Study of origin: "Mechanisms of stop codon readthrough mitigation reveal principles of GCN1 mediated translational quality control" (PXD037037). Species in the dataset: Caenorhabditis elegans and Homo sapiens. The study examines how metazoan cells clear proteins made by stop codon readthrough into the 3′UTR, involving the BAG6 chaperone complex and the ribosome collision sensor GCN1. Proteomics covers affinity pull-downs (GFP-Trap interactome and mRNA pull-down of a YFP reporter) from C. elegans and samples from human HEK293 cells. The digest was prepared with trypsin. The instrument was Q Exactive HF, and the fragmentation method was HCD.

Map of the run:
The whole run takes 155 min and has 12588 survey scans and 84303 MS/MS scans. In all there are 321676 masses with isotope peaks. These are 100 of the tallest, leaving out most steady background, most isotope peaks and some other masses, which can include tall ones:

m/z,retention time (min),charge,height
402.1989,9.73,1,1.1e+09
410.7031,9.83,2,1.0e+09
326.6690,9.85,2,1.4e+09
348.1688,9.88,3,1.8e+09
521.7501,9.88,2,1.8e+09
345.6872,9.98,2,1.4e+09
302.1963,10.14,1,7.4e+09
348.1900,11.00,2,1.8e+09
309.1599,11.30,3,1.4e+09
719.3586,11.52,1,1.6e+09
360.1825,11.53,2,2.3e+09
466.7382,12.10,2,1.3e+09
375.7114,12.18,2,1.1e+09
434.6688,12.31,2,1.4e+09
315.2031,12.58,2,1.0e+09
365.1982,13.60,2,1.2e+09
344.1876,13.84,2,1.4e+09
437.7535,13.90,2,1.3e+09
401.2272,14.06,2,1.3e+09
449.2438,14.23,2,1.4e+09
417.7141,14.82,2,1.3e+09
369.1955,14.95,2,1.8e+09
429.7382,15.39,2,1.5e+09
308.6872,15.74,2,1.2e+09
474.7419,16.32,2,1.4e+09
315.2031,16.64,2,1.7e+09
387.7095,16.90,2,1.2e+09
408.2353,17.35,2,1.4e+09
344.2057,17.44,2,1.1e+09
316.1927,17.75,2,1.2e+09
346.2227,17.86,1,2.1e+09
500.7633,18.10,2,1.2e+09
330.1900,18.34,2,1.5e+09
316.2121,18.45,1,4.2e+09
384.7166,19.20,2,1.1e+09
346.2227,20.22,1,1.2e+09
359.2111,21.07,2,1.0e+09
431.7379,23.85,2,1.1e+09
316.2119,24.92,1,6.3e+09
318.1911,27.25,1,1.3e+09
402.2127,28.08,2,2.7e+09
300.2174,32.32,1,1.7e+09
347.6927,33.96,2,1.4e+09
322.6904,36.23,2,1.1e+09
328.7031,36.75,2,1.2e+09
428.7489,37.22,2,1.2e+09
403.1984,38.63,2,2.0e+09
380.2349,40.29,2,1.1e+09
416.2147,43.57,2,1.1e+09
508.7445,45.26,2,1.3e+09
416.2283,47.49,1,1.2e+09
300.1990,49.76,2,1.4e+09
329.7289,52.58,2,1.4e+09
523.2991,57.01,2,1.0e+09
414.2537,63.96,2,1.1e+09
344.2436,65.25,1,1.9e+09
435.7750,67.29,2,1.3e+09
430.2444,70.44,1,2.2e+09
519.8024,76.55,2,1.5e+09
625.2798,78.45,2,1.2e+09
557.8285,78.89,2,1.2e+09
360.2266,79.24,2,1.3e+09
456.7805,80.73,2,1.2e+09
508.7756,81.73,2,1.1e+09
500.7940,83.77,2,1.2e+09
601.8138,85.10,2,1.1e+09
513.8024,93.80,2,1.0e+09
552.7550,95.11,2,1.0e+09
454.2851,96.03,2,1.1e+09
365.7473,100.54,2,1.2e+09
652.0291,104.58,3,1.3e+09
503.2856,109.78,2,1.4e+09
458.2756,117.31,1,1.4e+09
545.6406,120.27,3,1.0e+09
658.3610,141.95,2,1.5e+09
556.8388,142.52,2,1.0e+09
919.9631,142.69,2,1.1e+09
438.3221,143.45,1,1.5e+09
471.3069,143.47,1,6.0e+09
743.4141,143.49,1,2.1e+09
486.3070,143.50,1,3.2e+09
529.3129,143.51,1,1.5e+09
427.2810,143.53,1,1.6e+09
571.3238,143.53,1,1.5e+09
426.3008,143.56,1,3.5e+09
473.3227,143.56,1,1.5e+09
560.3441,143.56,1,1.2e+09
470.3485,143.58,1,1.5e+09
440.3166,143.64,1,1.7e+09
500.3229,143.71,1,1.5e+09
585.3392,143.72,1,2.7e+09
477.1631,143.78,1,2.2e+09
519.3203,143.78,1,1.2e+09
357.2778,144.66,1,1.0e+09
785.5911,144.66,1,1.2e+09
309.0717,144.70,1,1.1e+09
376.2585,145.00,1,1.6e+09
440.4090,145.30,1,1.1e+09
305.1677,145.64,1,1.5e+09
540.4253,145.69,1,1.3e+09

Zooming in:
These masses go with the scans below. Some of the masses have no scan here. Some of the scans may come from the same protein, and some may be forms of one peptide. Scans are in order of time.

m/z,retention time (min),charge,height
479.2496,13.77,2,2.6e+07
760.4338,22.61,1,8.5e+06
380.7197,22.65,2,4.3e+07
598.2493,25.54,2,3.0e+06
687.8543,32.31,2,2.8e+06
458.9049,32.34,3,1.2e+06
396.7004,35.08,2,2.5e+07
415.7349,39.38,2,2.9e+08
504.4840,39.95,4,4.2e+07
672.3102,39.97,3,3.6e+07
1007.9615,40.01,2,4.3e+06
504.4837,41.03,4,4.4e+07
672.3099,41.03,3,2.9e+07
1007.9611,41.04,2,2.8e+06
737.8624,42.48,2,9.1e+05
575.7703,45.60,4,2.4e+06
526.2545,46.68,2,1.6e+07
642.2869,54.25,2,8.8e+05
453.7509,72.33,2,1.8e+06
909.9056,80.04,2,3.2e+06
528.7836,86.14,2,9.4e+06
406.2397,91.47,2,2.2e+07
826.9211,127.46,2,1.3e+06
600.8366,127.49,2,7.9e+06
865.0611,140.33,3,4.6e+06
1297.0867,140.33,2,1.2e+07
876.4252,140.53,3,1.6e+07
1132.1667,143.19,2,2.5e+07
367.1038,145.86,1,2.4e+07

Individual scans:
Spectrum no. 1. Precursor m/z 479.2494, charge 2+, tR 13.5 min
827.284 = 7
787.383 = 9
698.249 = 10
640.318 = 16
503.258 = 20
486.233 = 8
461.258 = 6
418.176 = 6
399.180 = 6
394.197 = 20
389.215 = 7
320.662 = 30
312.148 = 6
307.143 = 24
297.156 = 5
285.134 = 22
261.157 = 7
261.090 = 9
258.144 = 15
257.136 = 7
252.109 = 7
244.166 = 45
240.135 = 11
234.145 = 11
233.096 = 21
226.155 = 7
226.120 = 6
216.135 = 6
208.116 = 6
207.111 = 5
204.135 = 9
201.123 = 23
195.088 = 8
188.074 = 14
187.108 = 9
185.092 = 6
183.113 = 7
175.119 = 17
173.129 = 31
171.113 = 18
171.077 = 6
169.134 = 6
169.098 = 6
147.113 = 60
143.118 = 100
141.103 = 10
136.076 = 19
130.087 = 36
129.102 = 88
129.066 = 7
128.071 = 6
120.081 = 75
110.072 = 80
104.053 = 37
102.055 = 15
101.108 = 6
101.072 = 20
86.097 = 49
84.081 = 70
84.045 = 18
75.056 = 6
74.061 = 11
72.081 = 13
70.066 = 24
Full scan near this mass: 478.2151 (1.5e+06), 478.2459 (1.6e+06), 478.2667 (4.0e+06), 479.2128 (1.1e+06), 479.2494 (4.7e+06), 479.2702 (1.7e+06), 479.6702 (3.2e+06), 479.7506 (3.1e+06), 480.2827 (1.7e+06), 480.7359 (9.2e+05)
Putative IDs:
1. GIFHNNQK (0.99)
Peak assignments:
- 84.045: imm. Q-NH3
- 84.081: imm. K-NH3
- 86.097: imm. L/I
- 101.072: imm. Q
- 101.108: imm. K
- 110.072: imm. H
- 120.081: imm. F
- 129.102: y1-H2O
- 130.087: y1-NH3
- 143.118: a2
- 147.113: y1
- 171.113: b2
- 252.109: HN internal
- 258.144: y2-NH3
- 285.134: FH internal
- 312.148: y5-NH3++
- 320.662: y5++
- 389.215: y3
- 394.197: y6++
- 399.180: FHN internal
- 486.233: y4-NH3
- 503.258: y4
- 640.318: y5
- 787.383: y6

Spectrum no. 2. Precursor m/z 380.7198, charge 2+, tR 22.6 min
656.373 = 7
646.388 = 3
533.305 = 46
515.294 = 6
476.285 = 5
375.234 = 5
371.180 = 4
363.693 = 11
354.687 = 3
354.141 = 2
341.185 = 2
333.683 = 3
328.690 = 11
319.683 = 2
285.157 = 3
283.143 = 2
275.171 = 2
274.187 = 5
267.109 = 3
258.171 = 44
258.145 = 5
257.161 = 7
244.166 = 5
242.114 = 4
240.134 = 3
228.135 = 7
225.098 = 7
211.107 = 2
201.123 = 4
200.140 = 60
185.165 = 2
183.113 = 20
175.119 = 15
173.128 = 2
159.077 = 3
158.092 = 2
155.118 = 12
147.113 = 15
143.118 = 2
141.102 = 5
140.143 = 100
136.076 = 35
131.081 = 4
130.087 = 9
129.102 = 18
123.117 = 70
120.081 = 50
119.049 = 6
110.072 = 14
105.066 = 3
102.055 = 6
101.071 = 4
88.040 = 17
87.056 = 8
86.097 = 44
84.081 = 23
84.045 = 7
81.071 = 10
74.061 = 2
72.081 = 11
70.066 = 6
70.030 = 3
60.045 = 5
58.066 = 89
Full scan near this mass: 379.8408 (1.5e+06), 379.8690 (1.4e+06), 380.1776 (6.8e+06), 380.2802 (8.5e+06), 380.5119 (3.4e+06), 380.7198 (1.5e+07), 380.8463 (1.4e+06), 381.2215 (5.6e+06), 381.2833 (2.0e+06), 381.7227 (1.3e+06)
Putative IDs:
1. NLGTTVR (0.95)
Peak assignments:
- 72.081: imm. V
- 74.061: imm. T
- 86.097: imm. L/I
- 87.056: a1
- 158.092: y1-NH3
- 175.119: y1
- 200.140: a2
- 211.107: b2-NH3
- 228.135: b2
- 257.161: a3
- 274.187: y2
- 285.157: b3
- 375.234: y3
- 476.285: y4
- 515.294: y5-H2O
- 533.305: y5
- 646.388: y6

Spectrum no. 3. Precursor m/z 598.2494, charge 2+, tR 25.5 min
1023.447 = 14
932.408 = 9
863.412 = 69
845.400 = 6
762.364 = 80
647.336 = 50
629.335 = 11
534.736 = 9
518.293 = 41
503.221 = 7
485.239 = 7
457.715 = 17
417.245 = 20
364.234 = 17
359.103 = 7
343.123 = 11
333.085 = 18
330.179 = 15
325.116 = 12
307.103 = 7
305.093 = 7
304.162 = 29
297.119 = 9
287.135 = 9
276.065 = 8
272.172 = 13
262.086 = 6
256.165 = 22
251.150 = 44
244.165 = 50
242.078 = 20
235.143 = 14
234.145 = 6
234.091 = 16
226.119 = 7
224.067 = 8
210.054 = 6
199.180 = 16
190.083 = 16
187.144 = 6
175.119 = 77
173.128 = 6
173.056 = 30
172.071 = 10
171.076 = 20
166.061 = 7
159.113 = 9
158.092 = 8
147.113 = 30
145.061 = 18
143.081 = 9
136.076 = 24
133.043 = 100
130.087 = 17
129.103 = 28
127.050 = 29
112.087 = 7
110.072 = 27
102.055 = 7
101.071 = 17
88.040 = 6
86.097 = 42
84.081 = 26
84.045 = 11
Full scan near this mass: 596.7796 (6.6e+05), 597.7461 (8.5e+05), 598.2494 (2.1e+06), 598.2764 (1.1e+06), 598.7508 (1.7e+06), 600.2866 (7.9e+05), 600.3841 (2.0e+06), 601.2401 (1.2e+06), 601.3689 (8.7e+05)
Putative IDs:
1. GDC(+57.02)TDETIER (0.99)
Peak assignments:
- 84.045: imm. E-H2O
- 86.097: imm. L/I
- 88.040: imm. D
- 102.055: imm. E
- 112.087: imm. R-NH3
- 133.043: imm. C(cam)
- 145.061: a2
- 158.092: y1-NH3
- 173.056: b2
- 175.119: y1
- 234.091: C(+57.02)T-CO internal
- 262.086: C(+57.02)T internal
- 276.065: DC(+57.02) internal
- 287.135: y2-NH3
- 304.162: y2
- 305.093: a3
- 333.085: b3
- 417.245: y3
- 503.221: y8-H2O++
- 518.293: y4
- 647.336: y5
- 762.364: y6
- 845.400: y7-H2O
- 863.412: y7
- 1023.447: y8

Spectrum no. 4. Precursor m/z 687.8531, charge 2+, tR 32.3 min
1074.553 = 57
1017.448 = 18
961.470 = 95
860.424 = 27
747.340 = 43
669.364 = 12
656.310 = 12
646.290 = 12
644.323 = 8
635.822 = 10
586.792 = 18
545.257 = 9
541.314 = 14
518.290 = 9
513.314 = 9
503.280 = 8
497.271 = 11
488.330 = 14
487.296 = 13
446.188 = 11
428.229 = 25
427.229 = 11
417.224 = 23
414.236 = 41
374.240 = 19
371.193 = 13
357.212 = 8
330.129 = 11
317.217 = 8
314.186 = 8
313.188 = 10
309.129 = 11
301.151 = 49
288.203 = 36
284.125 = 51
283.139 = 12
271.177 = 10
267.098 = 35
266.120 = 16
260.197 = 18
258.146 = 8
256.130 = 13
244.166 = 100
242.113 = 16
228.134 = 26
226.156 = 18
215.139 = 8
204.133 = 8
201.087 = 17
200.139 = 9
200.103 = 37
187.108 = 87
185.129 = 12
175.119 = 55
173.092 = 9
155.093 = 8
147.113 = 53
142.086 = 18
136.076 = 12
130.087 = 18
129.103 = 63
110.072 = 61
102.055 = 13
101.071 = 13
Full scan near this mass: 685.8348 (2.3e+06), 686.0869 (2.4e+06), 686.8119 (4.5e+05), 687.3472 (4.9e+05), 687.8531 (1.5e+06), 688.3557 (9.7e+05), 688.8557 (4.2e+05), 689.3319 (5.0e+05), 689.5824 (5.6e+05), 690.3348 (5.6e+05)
Putative IDs:
1. NGHHVVDEEIPK selected as M+1 (0.85)
Peak assignments:
- 102.055: imm. E
- 110.072: imm. H
- 129.103: y1-H2O
- 130.087: y1-NH3
- 147.113: y1
- 226.156: y2-H2O
- 244.166: y2
- 309.129: b3
- 446.188: b4
- 545.257: b5
- 644.323: b6
- 1017.448: b9

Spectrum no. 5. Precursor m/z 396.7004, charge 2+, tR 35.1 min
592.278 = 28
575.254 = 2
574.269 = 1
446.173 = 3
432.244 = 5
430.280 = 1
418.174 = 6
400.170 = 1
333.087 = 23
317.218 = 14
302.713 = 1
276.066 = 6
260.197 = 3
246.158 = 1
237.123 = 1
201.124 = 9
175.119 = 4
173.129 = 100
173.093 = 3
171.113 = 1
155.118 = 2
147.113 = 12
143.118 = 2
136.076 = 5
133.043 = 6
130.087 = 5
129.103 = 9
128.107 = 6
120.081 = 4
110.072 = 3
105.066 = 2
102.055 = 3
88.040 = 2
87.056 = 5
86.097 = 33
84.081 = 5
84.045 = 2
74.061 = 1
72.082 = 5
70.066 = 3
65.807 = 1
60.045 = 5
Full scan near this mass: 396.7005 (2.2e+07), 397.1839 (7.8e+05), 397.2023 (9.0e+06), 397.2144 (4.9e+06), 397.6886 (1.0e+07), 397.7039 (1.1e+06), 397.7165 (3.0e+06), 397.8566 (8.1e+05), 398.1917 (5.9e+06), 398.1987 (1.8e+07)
Putative IDs:
1. SIC(+57.02)DGLK (0.99)
Peak assignments:
- 60.045: a1
- 84.081: imm. K-NH3
- 86.097: imm. L/I
- 88.040: imm. D
- 129.103: y1-H2O
- 130.087: y1-NH3
- 133.043: imm. C(cam)
- 143.118: GL-CO internal
- 147.113: y1
- 171.113: GL internal
- 173.129: a2
- 201.124: b2
- 260.197: y2
- 276.066: C(+57.02)D internal
- 317.218: y3
- 333.087: C(+57.02)DG internal
- 432.244: y4
- 446.173: IC(+57.02)DG internal
- 574.269: y5-H2O
- 575.254: y5-NH3
- 592.278: y5

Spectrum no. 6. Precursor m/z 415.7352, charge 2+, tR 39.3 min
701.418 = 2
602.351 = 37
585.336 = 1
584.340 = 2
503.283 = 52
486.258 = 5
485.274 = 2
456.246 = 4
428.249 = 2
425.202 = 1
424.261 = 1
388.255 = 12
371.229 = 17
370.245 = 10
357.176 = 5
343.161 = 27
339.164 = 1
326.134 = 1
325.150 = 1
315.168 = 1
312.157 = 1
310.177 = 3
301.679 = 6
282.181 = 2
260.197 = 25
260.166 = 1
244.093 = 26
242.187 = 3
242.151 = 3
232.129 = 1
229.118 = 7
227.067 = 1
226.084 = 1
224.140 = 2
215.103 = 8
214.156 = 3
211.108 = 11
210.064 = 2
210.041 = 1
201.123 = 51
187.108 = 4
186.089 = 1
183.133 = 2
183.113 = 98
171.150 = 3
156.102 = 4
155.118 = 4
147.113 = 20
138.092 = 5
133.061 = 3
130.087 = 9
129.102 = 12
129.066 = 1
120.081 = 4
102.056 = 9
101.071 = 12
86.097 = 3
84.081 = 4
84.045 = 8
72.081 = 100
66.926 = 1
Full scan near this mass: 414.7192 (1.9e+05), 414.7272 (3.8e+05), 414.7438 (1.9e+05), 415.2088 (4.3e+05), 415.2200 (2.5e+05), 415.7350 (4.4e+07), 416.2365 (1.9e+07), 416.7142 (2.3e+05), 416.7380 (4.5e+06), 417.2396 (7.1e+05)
Putative IDs:
1. EVVDQLK (0.98)
Peak assignments:
- 72.081: imm. V
- 84.045: imm. E-H2O
- 84.081: imm. K-NH3
- 86.097: imm. L/I
- 101.071: imm. Q
- 102.056: a1
- 129.102: y1-H2O
- 130.087: y1-NH3
- 147.113: y1
- 187.108: VD-CO internal
- 201.123: a2
- 211.108: b2-H2O
- 214.156: QL-CO internal
- 215.103: VD internal
- 229.118: b2
- 242.151: QL internal
- 242.187: y2-H2O
- 244.093: DQ internal
- 260.197: y2
- 301.679: y5++
- 310.177: b3-H2O
- 343.161: VDQ internal
- 357.176: DQL internal
- 370.245: y3-H2O
- 371.229: y3-NH3
- 388.255: y3
- 425.202: b4-H2O
- 456.246: VDQL internal
- 485.274: y4-H2O
- 486.258: y4-NH3
- 503.283: y4
- 584.340: y5-H2O
- 602.351: y5
- 701.418: y6

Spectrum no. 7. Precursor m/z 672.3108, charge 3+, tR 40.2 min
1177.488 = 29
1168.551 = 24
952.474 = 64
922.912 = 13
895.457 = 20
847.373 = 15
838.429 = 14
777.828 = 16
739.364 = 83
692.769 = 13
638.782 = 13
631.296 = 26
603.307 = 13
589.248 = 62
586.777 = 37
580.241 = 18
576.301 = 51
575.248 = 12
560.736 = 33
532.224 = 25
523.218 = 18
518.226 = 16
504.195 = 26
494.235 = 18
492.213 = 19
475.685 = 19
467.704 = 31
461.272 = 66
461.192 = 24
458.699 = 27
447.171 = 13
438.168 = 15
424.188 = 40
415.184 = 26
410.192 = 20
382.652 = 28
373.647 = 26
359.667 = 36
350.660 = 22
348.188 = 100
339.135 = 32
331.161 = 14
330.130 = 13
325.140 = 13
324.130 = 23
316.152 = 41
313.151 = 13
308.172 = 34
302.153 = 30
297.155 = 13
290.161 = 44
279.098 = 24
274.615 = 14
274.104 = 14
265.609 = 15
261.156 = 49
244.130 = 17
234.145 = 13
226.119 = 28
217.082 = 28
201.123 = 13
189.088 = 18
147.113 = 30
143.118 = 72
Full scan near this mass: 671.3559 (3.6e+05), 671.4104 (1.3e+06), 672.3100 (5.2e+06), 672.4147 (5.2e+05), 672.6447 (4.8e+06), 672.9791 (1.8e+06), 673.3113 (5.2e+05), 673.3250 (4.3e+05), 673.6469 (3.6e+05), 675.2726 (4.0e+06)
Putative IDs:
1. GIHGEHSESEGGVYDISNK (0.99)
Peak assignments:
- 143.118: a2
- 147.113: y1
- 189.088: SE-CO internal
- 201.123: IS internal
- 217.082: SE internal
- 244.130: y2-NH3
- 261.156: y2
- 274.104: SEG internal
- 279.098: YD internal
- 290.161: b3-H2O
- 308.172: b3
- 316.152: b6++
- 324.130: HGE internal
- 331.161: y3-NH3
- 348.188: y3
- 350.660: b7-H2O++
- 359.667: b7++
- 415.184: b8-H2O++
- 424.188: b8++
- 458.699: b9-H2O++
- 461.192: HGEH internal
- 461.272: y4
- 467.704: b9++
- 494.235: b5
- 523.218: b10-H2O++
- 532.224: b10++
- 560.736: b11++
- 576.301: y5
- 580.241: b12-H2O++
- 589.248: b12++
- 631.296: b6
- 638.782: b13++
- 739.364: y6
- 777.828: b15++
- 838.429: y7
- 847.373: b8
- 895.457: y8
- 922.912: y17++
- 952.474: y9
- 1168.551: y11
- 1177.488: b12

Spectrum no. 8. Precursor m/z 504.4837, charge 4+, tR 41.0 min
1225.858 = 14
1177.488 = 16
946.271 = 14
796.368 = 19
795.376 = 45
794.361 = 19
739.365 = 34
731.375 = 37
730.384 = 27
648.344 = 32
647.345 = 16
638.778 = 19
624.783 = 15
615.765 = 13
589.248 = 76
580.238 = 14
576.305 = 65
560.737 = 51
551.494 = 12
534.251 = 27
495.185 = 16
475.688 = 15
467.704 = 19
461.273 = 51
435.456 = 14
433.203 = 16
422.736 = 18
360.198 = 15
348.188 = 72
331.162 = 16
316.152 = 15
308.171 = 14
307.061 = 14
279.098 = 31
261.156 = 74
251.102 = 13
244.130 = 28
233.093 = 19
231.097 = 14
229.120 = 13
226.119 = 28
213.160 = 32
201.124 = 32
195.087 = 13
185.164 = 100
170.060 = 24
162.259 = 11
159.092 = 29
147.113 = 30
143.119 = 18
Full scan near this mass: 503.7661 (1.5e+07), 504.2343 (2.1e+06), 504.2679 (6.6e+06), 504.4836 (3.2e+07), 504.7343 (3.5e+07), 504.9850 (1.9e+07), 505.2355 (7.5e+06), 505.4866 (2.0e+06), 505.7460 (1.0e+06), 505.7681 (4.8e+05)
Same neutral mass as scan 7, at another charge. Shared peaks include scan 7's b12++, b13++, y1, y2, y3, y4, y5 and y6.
Putative IDs:
1. GIHGEHSESEGGVYDISNK (0.99)
Peak assignments:
- 143.119: a2
- 147.113: y1
- 195.087: HG internal
- 201.124: IS internal
- 229.120: DI internal
- 244.130: y2-NH3
- 251.102: YD-CO internal
- 261.156: y2
- 279.098: YD internal
- 308.171: b3
- 316.152: b6++
- 331.162: y3-NH3
- 348.188: y3
- 461.273: y4
- 467.704: b9++
- 560.737: b11++
- 576.305: y5
- 580.238: b12-H2O++
- 589.248: b12++
- 638.778: b13++
- 739.365: y6
- 1177.488: b12

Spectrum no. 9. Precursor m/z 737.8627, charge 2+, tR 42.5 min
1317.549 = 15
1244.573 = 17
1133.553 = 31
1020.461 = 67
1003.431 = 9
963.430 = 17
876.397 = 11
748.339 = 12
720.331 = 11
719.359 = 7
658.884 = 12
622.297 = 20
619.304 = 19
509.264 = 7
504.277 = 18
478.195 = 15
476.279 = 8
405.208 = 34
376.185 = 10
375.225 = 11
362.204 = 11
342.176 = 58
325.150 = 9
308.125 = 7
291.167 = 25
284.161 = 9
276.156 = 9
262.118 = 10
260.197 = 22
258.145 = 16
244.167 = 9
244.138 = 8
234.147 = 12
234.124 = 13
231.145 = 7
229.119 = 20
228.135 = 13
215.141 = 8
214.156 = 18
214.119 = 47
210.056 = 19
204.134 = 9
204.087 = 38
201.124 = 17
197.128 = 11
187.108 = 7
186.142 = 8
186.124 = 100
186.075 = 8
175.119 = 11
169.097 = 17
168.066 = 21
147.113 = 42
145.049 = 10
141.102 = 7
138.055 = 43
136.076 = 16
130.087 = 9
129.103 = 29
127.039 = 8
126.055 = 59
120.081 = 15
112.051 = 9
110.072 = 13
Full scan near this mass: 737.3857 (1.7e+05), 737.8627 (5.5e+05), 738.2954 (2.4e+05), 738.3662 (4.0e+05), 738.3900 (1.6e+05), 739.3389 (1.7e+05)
Putative IDs:
1. NVQIGSQEDVGNSK (0.99)
Peak assignments:
- 129.103: y1-H2O
- 130.087: y1-NH3
- 147.113: y1
- 186.124: a2
- 214.119: b2
- 228.135: VQ internal
- 234.147: y2
- 258.145: IGS internal
- 325.150: b3-NH3
- 342.176: b3
- 405.208: y4
- 504.277: y5
- 619.304: y6
- 622.297: y12-H2O++
- 748.339: y7
- 876.397: y8
- 963.430: y9
- 1003.431: y10-NH3
- 1020.461: y10
- 1133.553: y11
- 1244.573: y12-NH3

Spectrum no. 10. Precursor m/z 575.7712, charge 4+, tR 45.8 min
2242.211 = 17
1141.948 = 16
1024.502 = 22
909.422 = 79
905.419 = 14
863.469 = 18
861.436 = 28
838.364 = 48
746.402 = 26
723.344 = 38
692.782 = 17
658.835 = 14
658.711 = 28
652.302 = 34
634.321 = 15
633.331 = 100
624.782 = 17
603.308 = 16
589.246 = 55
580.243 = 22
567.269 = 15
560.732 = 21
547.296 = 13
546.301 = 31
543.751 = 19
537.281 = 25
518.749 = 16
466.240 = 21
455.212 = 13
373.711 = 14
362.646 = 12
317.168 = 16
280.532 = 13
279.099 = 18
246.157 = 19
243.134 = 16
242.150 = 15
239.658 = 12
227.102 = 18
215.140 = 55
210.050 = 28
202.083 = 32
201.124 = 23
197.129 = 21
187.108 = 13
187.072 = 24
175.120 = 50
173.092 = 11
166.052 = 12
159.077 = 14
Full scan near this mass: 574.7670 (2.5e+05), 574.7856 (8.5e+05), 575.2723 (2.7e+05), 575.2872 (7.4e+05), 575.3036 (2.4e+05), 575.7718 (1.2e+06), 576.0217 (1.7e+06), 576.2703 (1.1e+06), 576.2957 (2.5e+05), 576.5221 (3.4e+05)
Putative IDs:
1. GIHGEHSESEGGVYDISNK(+58.01)AR (0.40)
Peak assignments:
- 175.120: y1
- 246.157: y2
- 317.168: y5++
- 373.711: y6++
- 546.301: y4
- 560.732: b11++
- 580.243: b12-H2O++
- 589.246: b12++
- 633.331: y5
- 746.402: y6
- 861.436: y7
- 1024.502: y8

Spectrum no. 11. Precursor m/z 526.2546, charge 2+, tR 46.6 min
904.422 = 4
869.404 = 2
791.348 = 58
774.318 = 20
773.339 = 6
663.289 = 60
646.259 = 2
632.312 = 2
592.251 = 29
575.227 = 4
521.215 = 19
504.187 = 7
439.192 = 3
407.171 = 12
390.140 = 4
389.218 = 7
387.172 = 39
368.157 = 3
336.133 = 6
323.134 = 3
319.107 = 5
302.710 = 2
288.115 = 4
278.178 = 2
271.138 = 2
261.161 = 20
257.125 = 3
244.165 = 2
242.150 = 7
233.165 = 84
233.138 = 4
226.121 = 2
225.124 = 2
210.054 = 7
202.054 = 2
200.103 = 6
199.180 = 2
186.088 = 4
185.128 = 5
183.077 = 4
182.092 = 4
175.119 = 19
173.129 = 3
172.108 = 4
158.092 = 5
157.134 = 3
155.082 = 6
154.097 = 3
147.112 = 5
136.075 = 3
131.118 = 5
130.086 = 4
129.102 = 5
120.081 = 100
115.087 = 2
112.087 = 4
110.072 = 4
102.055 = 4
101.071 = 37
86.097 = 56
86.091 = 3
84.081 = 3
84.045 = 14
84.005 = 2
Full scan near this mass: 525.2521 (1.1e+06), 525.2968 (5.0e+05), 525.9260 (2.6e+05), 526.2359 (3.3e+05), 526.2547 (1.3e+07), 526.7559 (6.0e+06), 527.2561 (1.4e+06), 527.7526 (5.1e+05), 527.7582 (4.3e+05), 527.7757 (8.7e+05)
Putative IDs:
1. FLQAAN(+0.98)AC(+57.02)R (0.60)
Peak assignments:
- 84.045: imm. Q-NH3
- 86.097: imm. L/I
- 101.071: imm. Q
- 112.087: imm. R-NH3
- 120.081: imm. F
- 158.092: y1-NH3
- 172.108: QA-CO internal
- 175.119: y1
- 200.103: QA internal
- 233.165: a2
- 242.150: LQ internal
- 261.161: b2
- 271.138: QAA internal
- 288.115: y5-NH3++
- 389.218: b3
- 504.187: y4-NH3
- 521.215: y4
- 575.227: y5-NH3
- 592.251: y5
- 646.259: y6-NH3
- 663.289: y6
- 774.318: y7-NH3
- 791.348: y7

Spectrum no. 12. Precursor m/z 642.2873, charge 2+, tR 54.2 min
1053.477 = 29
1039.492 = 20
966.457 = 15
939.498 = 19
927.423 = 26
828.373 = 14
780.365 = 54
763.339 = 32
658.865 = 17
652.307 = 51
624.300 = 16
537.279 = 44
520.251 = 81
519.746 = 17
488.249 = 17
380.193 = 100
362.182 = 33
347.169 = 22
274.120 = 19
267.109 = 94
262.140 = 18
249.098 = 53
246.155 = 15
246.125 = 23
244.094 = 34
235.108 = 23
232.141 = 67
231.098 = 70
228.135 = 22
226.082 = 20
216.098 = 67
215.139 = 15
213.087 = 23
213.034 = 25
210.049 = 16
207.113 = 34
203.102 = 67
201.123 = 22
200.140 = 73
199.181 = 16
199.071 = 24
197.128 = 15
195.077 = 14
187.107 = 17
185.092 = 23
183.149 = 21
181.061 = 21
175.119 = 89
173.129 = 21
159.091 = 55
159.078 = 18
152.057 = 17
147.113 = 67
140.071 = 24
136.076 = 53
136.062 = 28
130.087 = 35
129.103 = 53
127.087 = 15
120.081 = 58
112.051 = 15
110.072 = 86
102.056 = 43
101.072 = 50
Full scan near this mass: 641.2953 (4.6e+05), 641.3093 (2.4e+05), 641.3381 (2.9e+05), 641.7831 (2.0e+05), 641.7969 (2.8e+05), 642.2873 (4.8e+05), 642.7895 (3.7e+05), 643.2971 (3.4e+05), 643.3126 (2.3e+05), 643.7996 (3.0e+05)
Putative IDs:
1. ETSWQDYQAR (0.99)
Peak assignments:
- 101.072: imm. Q
- 102.056: a1
- 136.076: imm. Y
- 159.091: imm. W
- 175.119: y1
- 203.102: a2
- 213.087: b2-H2O
- 231.098: b2
- 246.155: y2
- 520.251: y4-NH3
- 537.279: y4
- 652.307: y5
- 763.339: y6-NH3
- 780.365: y6
- 1053.477: y8

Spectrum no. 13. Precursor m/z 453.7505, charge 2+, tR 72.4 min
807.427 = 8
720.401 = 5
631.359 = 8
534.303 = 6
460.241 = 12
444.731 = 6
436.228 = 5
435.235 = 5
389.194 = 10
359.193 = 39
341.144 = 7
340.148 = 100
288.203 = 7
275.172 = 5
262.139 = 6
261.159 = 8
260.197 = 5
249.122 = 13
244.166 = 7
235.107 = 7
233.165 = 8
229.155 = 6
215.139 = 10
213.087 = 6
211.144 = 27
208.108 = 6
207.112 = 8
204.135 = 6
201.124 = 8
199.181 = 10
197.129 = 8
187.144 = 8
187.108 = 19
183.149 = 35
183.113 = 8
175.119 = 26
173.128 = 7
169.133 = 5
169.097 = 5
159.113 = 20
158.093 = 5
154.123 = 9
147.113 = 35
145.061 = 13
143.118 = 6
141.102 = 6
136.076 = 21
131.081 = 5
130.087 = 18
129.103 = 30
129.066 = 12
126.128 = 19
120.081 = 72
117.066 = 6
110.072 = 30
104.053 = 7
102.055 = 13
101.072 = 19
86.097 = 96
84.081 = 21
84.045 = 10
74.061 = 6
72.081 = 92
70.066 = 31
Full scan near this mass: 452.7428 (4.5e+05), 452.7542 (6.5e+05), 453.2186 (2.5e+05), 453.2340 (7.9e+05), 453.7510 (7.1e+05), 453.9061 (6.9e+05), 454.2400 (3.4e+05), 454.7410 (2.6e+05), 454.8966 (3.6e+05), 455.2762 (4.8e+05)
Putative IDs:
1. VSFLTPDK (0.99)
Peak assignments:
- 70.066: imm. P
- 72.081: imm. V
- 74.061: imm. T
- 84.081: imm. K-NH3
- 86.097: imm. L/I
- 120.081: imm. F
- 129.103: y1-H2O
- 130.087: y1-NH3
- 147.113: y1
- 159.113: a2
- 169.097: b2-H2O
- 187.108: b2
- 187.144: LT-CO internal
- 197.129: LT-H2O internal
- 207.112: SF-CO internal
- 213.087: PD internal
- 215.139: LT internal
- 233.165: FL-CO internal
- 235.107: SF internal
- 261.159: FL internal
- 262.139: y2
- 359.193: y3
- 460.241: y4
- 807.427: y7

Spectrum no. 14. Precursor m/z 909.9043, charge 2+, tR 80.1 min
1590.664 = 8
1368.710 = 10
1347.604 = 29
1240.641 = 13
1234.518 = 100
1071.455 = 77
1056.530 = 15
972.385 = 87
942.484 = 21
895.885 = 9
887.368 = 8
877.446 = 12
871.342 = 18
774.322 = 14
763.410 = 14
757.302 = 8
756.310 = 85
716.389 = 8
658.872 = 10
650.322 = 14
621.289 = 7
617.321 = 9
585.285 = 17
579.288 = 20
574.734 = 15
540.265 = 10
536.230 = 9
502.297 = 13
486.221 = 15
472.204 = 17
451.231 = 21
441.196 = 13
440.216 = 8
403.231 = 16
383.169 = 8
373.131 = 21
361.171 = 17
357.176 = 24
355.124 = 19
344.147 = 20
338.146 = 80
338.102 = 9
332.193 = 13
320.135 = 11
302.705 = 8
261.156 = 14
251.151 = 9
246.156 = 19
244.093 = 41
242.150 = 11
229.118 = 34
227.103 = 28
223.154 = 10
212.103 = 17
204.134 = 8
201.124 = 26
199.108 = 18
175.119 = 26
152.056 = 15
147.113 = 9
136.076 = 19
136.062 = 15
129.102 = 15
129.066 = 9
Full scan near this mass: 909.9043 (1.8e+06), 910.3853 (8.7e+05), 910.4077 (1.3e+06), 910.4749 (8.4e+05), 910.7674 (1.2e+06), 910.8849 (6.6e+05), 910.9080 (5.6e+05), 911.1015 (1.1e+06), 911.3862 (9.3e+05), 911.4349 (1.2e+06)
Putative IDs:
1. VEDQLYVTDGYC(+57.02)NSR (0.99)
Peak assignments:
- 136.076: imm. Y
- 175.119: y1
- 201.124: a2
- 229.118: b2
- 242.150: QL internal
- 244.093: DQ internal
- 344.147: b3
- 357.176: DQL internal
- 472.204: b4
- 486.221: EDQL internal
- 536.230: y4
- 585.285: b5
- 756.310: y6
- 871.342: y7
- 972.385: y8
- 1071.455: y9
- 1234.518: y10
- 1347.604: y11
- 1590.664: y13

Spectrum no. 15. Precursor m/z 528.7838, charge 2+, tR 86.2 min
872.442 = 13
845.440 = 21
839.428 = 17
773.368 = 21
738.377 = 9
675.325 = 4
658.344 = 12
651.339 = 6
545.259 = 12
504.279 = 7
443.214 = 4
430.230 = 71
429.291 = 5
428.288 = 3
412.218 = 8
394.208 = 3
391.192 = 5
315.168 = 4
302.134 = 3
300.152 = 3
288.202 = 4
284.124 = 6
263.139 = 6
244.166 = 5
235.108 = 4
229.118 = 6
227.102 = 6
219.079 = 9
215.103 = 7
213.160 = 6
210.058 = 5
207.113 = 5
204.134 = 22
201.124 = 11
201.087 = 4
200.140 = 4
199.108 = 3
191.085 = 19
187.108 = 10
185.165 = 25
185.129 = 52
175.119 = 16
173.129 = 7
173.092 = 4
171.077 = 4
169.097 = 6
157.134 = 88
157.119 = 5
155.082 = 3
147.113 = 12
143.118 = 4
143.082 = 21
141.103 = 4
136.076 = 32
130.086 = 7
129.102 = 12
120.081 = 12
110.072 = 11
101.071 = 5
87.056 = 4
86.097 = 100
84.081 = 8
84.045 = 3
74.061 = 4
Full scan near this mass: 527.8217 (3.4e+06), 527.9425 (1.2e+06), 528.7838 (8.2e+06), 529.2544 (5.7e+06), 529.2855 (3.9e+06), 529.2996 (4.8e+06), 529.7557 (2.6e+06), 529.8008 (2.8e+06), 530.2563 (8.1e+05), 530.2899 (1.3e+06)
Putative IDs:
1. ALVDLDPEGK (0.99)
Peak assignments:
- 84.045: imm. E-H2O
- 84.081: imm. K-NH3
- 86.097: imm. L/I
- 129.102: y1-H2O
- 130.086: y1-NH3
- 147.113: y1
- 157.134: a2
- 185.129: b2
- 185.165: LV-CO internal
- 187.108: y2-NH3
- 199.108: PE-CO internal
- 201.124: DL-CO internal
- 204.134: y2
- 213.160: LV internal
- 215.103: VD internal
- 227.102: PE internal
- 229.118: DL internal
- 284.124: PEG internal
- 315.168: y3-H2O
- 412.218: y4-H2O
- 430.230: y4
- 443.214: VDLD internal
- 545.259: y5
- 658.344: y6
- 773.368: y7
- 872.442: y8

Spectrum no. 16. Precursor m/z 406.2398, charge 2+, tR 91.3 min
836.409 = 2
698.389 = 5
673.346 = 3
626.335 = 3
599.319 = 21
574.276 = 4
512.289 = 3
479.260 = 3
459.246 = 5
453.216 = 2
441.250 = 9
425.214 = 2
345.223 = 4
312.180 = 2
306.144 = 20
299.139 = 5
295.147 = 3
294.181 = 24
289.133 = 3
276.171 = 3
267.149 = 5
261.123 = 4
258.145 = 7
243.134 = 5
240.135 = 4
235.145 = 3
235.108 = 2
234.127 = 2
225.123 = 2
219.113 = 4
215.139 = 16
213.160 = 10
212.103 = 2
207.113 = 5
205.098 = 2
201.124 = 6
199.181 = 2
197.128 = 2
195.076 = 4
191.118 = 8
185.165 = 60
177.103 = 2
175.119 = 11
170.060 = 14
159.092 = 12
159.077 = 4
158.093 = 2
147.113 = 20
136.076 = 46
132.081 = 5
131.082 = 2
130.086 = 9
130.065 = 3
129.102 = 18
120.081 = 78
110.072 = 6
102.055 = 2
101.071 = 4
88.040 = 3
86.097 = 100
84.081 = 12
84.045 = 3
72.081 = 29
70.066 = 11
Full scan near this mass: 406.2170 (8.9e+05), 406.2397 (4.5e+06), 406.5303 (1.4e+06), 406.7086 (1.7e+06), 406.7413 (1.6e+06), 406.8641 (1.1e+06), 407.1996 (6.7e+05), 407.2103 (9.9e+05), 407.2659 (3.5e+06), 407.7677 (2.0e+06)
Putative IDs:
1. LVSAFFK (0.99)
Peak assignments:
- 72.081: imm. V
- 84.081: imm. K-NH3
- 86.097: imm. L/I
- 120.081: imm. F
- 129.102: y1-H2O
- 130.086: y1-NH3
- 131.082: SA-CO internal
- 147.113: y1
- 159.077: SA internal
- 185.165: a2
- 191.118: AF-CO internal
- 213.160: b2
- 219.113: AF internal
- 240.135: VSA-H2O internal
- 258.145: VSA internal
- 267.149: FF-CO internal
- 276.171: y2-H2O
- 294.181: y2
- 295.147: FF internal
- 306.144: SAF internal
- 441.250: y3
- 453.216: SAFF internal
- 512.289: y4
- 599.319: y5
- 698.389: y6

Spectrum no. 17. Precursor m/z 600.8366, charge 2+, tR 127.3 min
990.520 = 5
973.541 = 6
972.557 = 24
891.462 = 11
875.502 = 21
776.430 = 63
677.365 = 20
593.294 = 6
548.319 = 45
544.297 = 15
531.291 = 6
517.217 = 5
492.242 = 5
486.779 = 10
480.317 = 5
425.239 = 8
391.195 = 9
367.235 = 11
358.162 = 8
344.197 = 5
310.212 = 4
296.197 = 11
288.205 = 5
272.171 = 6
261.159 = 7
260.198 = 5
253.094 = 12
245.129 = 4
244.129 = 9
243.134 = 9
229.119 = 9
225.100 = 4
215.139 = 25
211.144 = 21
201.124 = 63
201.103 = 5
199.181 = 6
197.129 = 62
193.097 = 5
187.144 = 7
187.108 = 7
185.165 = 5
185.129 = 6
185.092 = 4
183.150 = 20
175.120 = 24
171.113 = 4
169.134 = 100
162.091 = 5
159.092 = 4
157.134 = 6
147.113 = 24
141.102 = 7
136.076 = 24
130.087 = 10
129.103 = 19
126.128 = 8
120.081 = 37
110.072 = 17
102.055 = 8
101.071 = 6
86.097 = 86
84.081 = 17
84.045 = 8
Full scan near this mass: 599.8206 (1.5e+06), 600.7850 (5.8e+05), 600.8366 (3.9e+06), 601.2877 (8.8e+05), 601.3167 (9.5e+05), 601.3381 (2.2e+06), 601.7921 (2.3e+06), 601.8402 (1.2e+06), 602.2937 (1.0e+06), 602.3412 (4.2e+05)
Putative IDs:
1. DIPVVEPYLR (0.99)
Peak assignments:
- 84.045: imm. E-H2O
- 86.097: imm. L/I
- 102.055: imm. E
- 136.076: imm. Y
- 175.120: y1
- 201.124: a2
- 229.119: b2
- 288.205: y2
- 296.197: PVV internal
- 310.212: IPV internal
- 425.239: b4
- 486.779: y8++
- 531.291: y4-NH3
- 548.319: y4
- 677.365: y5
- 776.430: y6
- 875.502: y7
- 972.557: y8

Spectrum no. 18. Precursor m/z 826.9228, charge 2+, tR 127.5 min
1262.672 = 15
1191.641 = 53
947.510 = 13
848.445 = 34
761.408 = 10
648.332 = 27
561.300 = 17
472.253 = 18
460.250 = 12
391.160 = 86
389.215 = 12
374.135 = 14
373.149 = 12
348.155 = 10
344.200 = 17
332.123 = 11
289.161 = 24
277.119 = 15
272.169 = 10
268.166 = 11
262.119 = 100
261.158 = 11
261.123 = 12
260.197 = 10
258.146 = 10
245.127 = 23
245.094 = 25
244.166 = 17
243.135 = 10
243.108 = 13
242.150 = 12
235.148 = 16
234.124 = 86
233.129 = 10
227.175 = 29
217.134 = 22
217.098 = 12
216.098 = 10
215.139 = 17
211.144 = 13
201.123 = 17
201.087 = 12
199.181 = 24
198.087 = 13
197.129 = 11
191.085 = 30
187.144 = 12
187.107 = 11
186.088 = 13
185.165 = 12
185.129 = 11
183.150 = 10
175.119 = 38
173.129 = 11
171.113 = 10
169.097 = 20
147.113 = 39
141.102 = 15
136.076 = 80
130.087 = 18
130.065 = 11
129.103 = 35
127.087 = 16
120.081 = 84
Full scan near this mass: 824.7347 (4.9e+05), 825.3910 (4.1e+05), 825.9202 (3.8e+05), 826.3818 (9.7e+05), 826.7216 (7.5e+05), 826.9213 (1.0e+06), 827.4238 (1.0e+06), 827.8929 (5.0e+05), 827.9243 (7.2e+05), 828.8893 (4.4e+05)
Putative IDs:
1. NFEAPFVSLSTANQK (0.99)
Peak assignments:
- 120.081: imm. F
- 129.103: y1-H2O
- 130.087: y1-NH3
- 141.102: AP-CO internal
- 147.113: y1
- 169.097: AP internal
- 173.129: SL-CO internal
- 186.088: AN internal
- 187.107: VS internal
- 201.087: EA internal
- 201.123: SL internal
- 217.134: PF-CO internal
- 234.124: a2
- 243.108: NQ internal
- 245.094: b2-NH3
- 245.127: PF internal
- 258.146: y2-NH3
- 262.119: b2
- 277.119: FE internal
- 348.155: FEA internal
- 373.149: b3-H2O
- 374.135: b3-NH3
- 389.215: y3
- 391.160: b3
- 460.250: y4
- 561.300: y5
- 648.332: y6
- 761.408: y7
- 848.445: y8
- 947.510: y9
- 1191.641: y11
- 1262.672: y12

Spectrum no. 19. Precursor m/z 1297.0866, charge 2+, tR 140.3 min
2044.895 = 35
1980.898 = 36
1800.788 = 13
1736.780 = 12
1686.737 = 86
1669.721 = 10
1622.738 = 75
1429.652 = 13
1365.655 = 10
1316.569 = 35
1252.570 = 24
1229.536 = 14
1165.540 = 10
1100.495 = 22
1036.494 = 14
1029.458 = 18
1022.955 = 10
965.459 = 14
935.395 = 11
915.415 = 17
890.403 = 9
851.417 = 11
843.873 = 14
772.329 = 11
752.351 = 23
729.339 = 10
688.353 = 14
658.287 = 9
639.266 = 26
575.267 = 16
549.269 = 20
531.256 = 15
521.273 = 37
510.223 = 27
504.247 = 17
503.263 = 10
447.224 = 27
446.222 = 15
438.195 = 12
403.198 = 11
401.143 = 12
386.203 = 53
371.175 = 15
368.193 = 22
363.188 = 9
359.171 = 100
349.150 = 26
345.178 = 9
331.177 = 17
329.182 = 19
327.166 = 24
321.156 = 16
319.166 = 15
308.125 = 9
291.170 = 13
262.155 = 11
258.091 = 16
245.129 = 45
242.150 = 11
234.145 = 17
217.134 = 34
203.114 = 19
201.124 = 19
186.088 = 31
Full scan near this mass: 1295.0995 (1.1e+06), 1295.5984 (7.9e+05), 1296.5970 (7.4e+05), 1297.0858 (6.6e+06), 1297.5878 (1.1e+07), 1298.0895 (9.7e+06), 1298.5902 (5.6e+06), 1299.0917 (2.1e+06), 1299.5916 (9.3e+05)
Putative IDs:
1. SLQGYPFNPC(+57.02)LSEANYLEM(+15.99)ESK (0.99)
Peak assignments:
- 186.088: QG internal
- 201.124: b2
- 217.134: PF-CO internal
- 234.145: y2
- 242.150: LQ internal
- 245.129: PF internal
- 258.091: PC(+57.02) internal
- 329.182: b3
- 345.178: y3-H2O
- 349.150: QGY internal
- 359.171: PFN internal
- 363.188: y3
- 368.193: b4-H2O
- 371.175: PC(+57.02)L internal
- 386.203: b4
- 446.222: y4-CH4SO
- 510.223: y4
- 521.273: a5
- 531.256: b5-H2O
- 549.269: b5
- 575.267: y5-CH4SO
- 639.266: y5
- 658.287: PC(+57.02)LSEA internal
- 688.353: y6-CH4SO
- 729.339: PFNPC(+57.02)L internal
- 752.351: y6
- 843.873: y14++
- 851.417: y7-CH4SO
- 890.403: b8-NH3
- 915.415: y7
- 965.459: y8-CH4SO
- 1022.955: y17++
- 1029.458: y8
- 1036.494: y9-CH4SO
- 1100.495: y9
- 1165.540: y10-CH4SO
- 1229.536: y10
- 1252.570: y11-CH4SO
- 1316.569: y11
- 1365.655: y12-CH4SO
- 1429.652: y12
- 1622.738: y14-CH4SO
- 1669.721: y14-NH3
- 1686.737: y14
- 1736.780: y15-CH4SO
- 1800.788: y15
- 1980.898: y17-CH4SO
- 2044.895: y17

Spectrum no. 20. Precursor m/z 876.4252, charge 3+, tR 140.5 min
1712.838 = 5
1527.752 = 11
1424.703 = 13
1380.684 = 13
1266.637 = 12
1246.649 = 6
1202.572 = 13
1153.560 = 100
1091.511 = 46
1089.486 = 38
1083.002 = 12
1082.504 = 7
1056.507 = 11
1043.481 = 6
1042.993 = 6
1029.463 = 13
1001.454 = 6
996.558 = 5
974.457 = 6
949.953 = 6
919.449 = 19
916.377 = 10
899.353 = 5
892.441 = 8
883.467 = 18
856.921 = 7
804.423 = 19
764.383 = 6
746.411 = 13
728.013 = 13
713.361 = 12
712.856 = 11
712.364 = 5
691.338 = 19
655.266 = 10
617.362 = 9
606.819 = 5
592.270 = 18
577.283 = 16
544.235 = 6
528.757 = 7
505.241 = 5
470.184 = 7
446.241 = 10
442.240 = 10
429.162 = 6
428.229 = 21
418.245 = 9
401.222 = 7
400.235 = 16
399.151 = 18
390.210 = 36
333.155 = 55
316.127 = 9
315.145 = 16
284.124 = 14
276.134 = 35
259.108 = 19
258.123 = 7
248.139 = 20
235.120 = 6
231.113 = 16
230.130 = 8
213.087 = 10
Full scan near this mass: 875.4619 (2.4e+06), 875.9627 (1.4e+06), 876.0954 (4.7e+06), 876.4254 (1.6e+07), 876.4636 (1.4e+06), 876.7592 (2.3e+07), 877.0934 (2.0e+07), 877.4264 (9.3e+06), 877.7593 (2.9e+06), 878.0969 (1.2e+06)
Putative IDs:
1. QFGLPGEDAGQFNLPHDIVSDSAGR (0.99)
Peak assignments:
- 235.120: PH internal
- 248.139: a2
- 258.123: b2-H2O
- 259.108: b2-NH3
- 276.134: b2
- 284.124: PGE internal
- 315.145: b3-H2O
- 316.127: b3-NH3
- 333.155: b3
- 390.210: y4
- 399.151: PGED internal
- 418.245: a4
- 428.229: b4-H2O
- 446.241: b4
- 505.241: y5
- 528.757: y10++
- 577.283: y11++
- 592.270: y6
- 691.338: y7
- 764.383: y14++
- 804.423: y8
- 856.921: y16++
- 892.441: y17++
- 919.449: y9
- 949.953: y18++
- 1042.993: y20++
- 1056.507: y10
- 1083.002: y21-NH3++
- 1091.511: y21++
- 1153.560: y11
- 1266.637: y12
- 1380.684: y13
- 1527.752: y14
- 1712.838: y16

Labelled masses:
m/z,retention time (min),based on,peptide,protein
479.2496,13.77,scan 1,GIFHNNQK,F46H5.3
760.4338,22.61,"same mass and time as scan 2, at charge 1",NLGTTVR,F46H5.3 (or a close relative)
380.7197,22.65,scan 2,NLGTTVR,F46H5.3 (or a close relative)
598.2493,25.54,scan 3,GDC(+57.02)TDETIER,dhhc-3
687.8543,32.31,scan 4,NGHHVVDEEIPK selected as M+1,T19C3.5
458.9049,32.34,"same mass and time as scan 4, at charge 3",NGHHVVDEEIPK selected as M+1,T19C3.5
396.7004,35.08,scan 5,SIC(+57.02)DGLK,F46H5.3
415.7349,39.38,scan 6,EVVDQLK,F46H5.3
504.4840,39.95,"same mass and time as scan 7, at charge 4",GIHGEHSESEGGVYDISNK,F46H5.3
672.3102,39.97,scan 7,GIHGEHSESEGGVYDISNK,F46H5.3
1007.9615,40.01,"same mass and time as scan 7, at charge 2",GIHGEHSESEGGVYDISNK,F46H5.3
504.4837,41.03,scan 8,GIHGEHSESEGGVYDISNK,F46H5.3
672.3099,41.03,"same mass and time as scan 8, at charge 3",GIHGEHSESEGGVYDISNK,F46H5.3
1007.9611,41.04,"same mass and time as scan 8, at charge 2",GIHGEHSESEGGVYDISNK,F46H5.3
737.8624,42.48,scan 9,NVQIGSQEDVGNSK,mel-46
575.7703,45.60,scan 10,GIHGEHSESEGGVYDISNK(+58.01)AR (only a guess),"F46H5.3, if the peptide is right"
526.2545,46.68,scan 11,FLQAAN(+0.98)AC(+57.02)R (uncertain),"F46H5.3, if the peptide is right"
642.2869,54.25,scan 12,ETSWQDYQAR,mel-46
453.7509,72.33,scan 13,VSFLTPDK,tag-151
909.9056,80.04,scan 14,VEDQLYVTDGYC(+57.02)NSR,pamn-1
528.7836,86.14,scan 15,ALVDLDPEGK,F46H5.3
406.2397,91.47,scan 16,LVSAFFK,pamn-1
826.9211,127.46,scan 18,NFEAPFVSLSTANQK,snx-17
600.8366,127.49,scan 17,DIPVVEPYLR,T19C3.5
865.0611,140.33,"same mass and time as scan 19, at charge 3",SLQGYPFNPC(+57.02)LSEANYLEM(+15.99)ESK,F46H5.3
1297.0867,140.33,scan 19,SLQGYPFNPC(+57.02)LSEANYLEM(+15.99)ESK,F46H5.3
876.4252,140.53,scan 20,QFGLPGEDAGQFNLPHDIVSDSAGR,pamn-1
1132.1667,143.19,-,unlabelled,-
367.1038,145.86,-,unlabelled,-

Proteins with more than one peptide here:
- Scans 1, 2, 5, 6, 7, 8, 15 and 19: 7 peptides of Probable arginine kinase F46H5.3 (F46H5.3, Q10454). These scans cover residues 72-78, 149-158, 170-191, 250-257, 315-321, 339-345 and 350-368 of its 396 residues. 1 of the peptides could also come from a close relative. Scans 10 and 11 may belong here too.
- Scans 4 and 17: 2 peptides of Uncharacterized protein T19C3.5 (T19C3.5, Q10011). These scans cover residues 50-61 and 311-320 of its 490 residues.
- Scans 9 and 12: 2 peptides of ATP-dependent RNA helicase (mel-46, G5ED26). These scans cover residues 622-635 and 773-782 of its 973 residues.
- Scans 14, 16 and 20: 3 peptides of Probable peptidyl-glycine alpha-amidating monooxygenase pamn-1 (pamn-1, P83388). These scans cover residues 217-223, 486-500 and 513-537 of its 663 residues.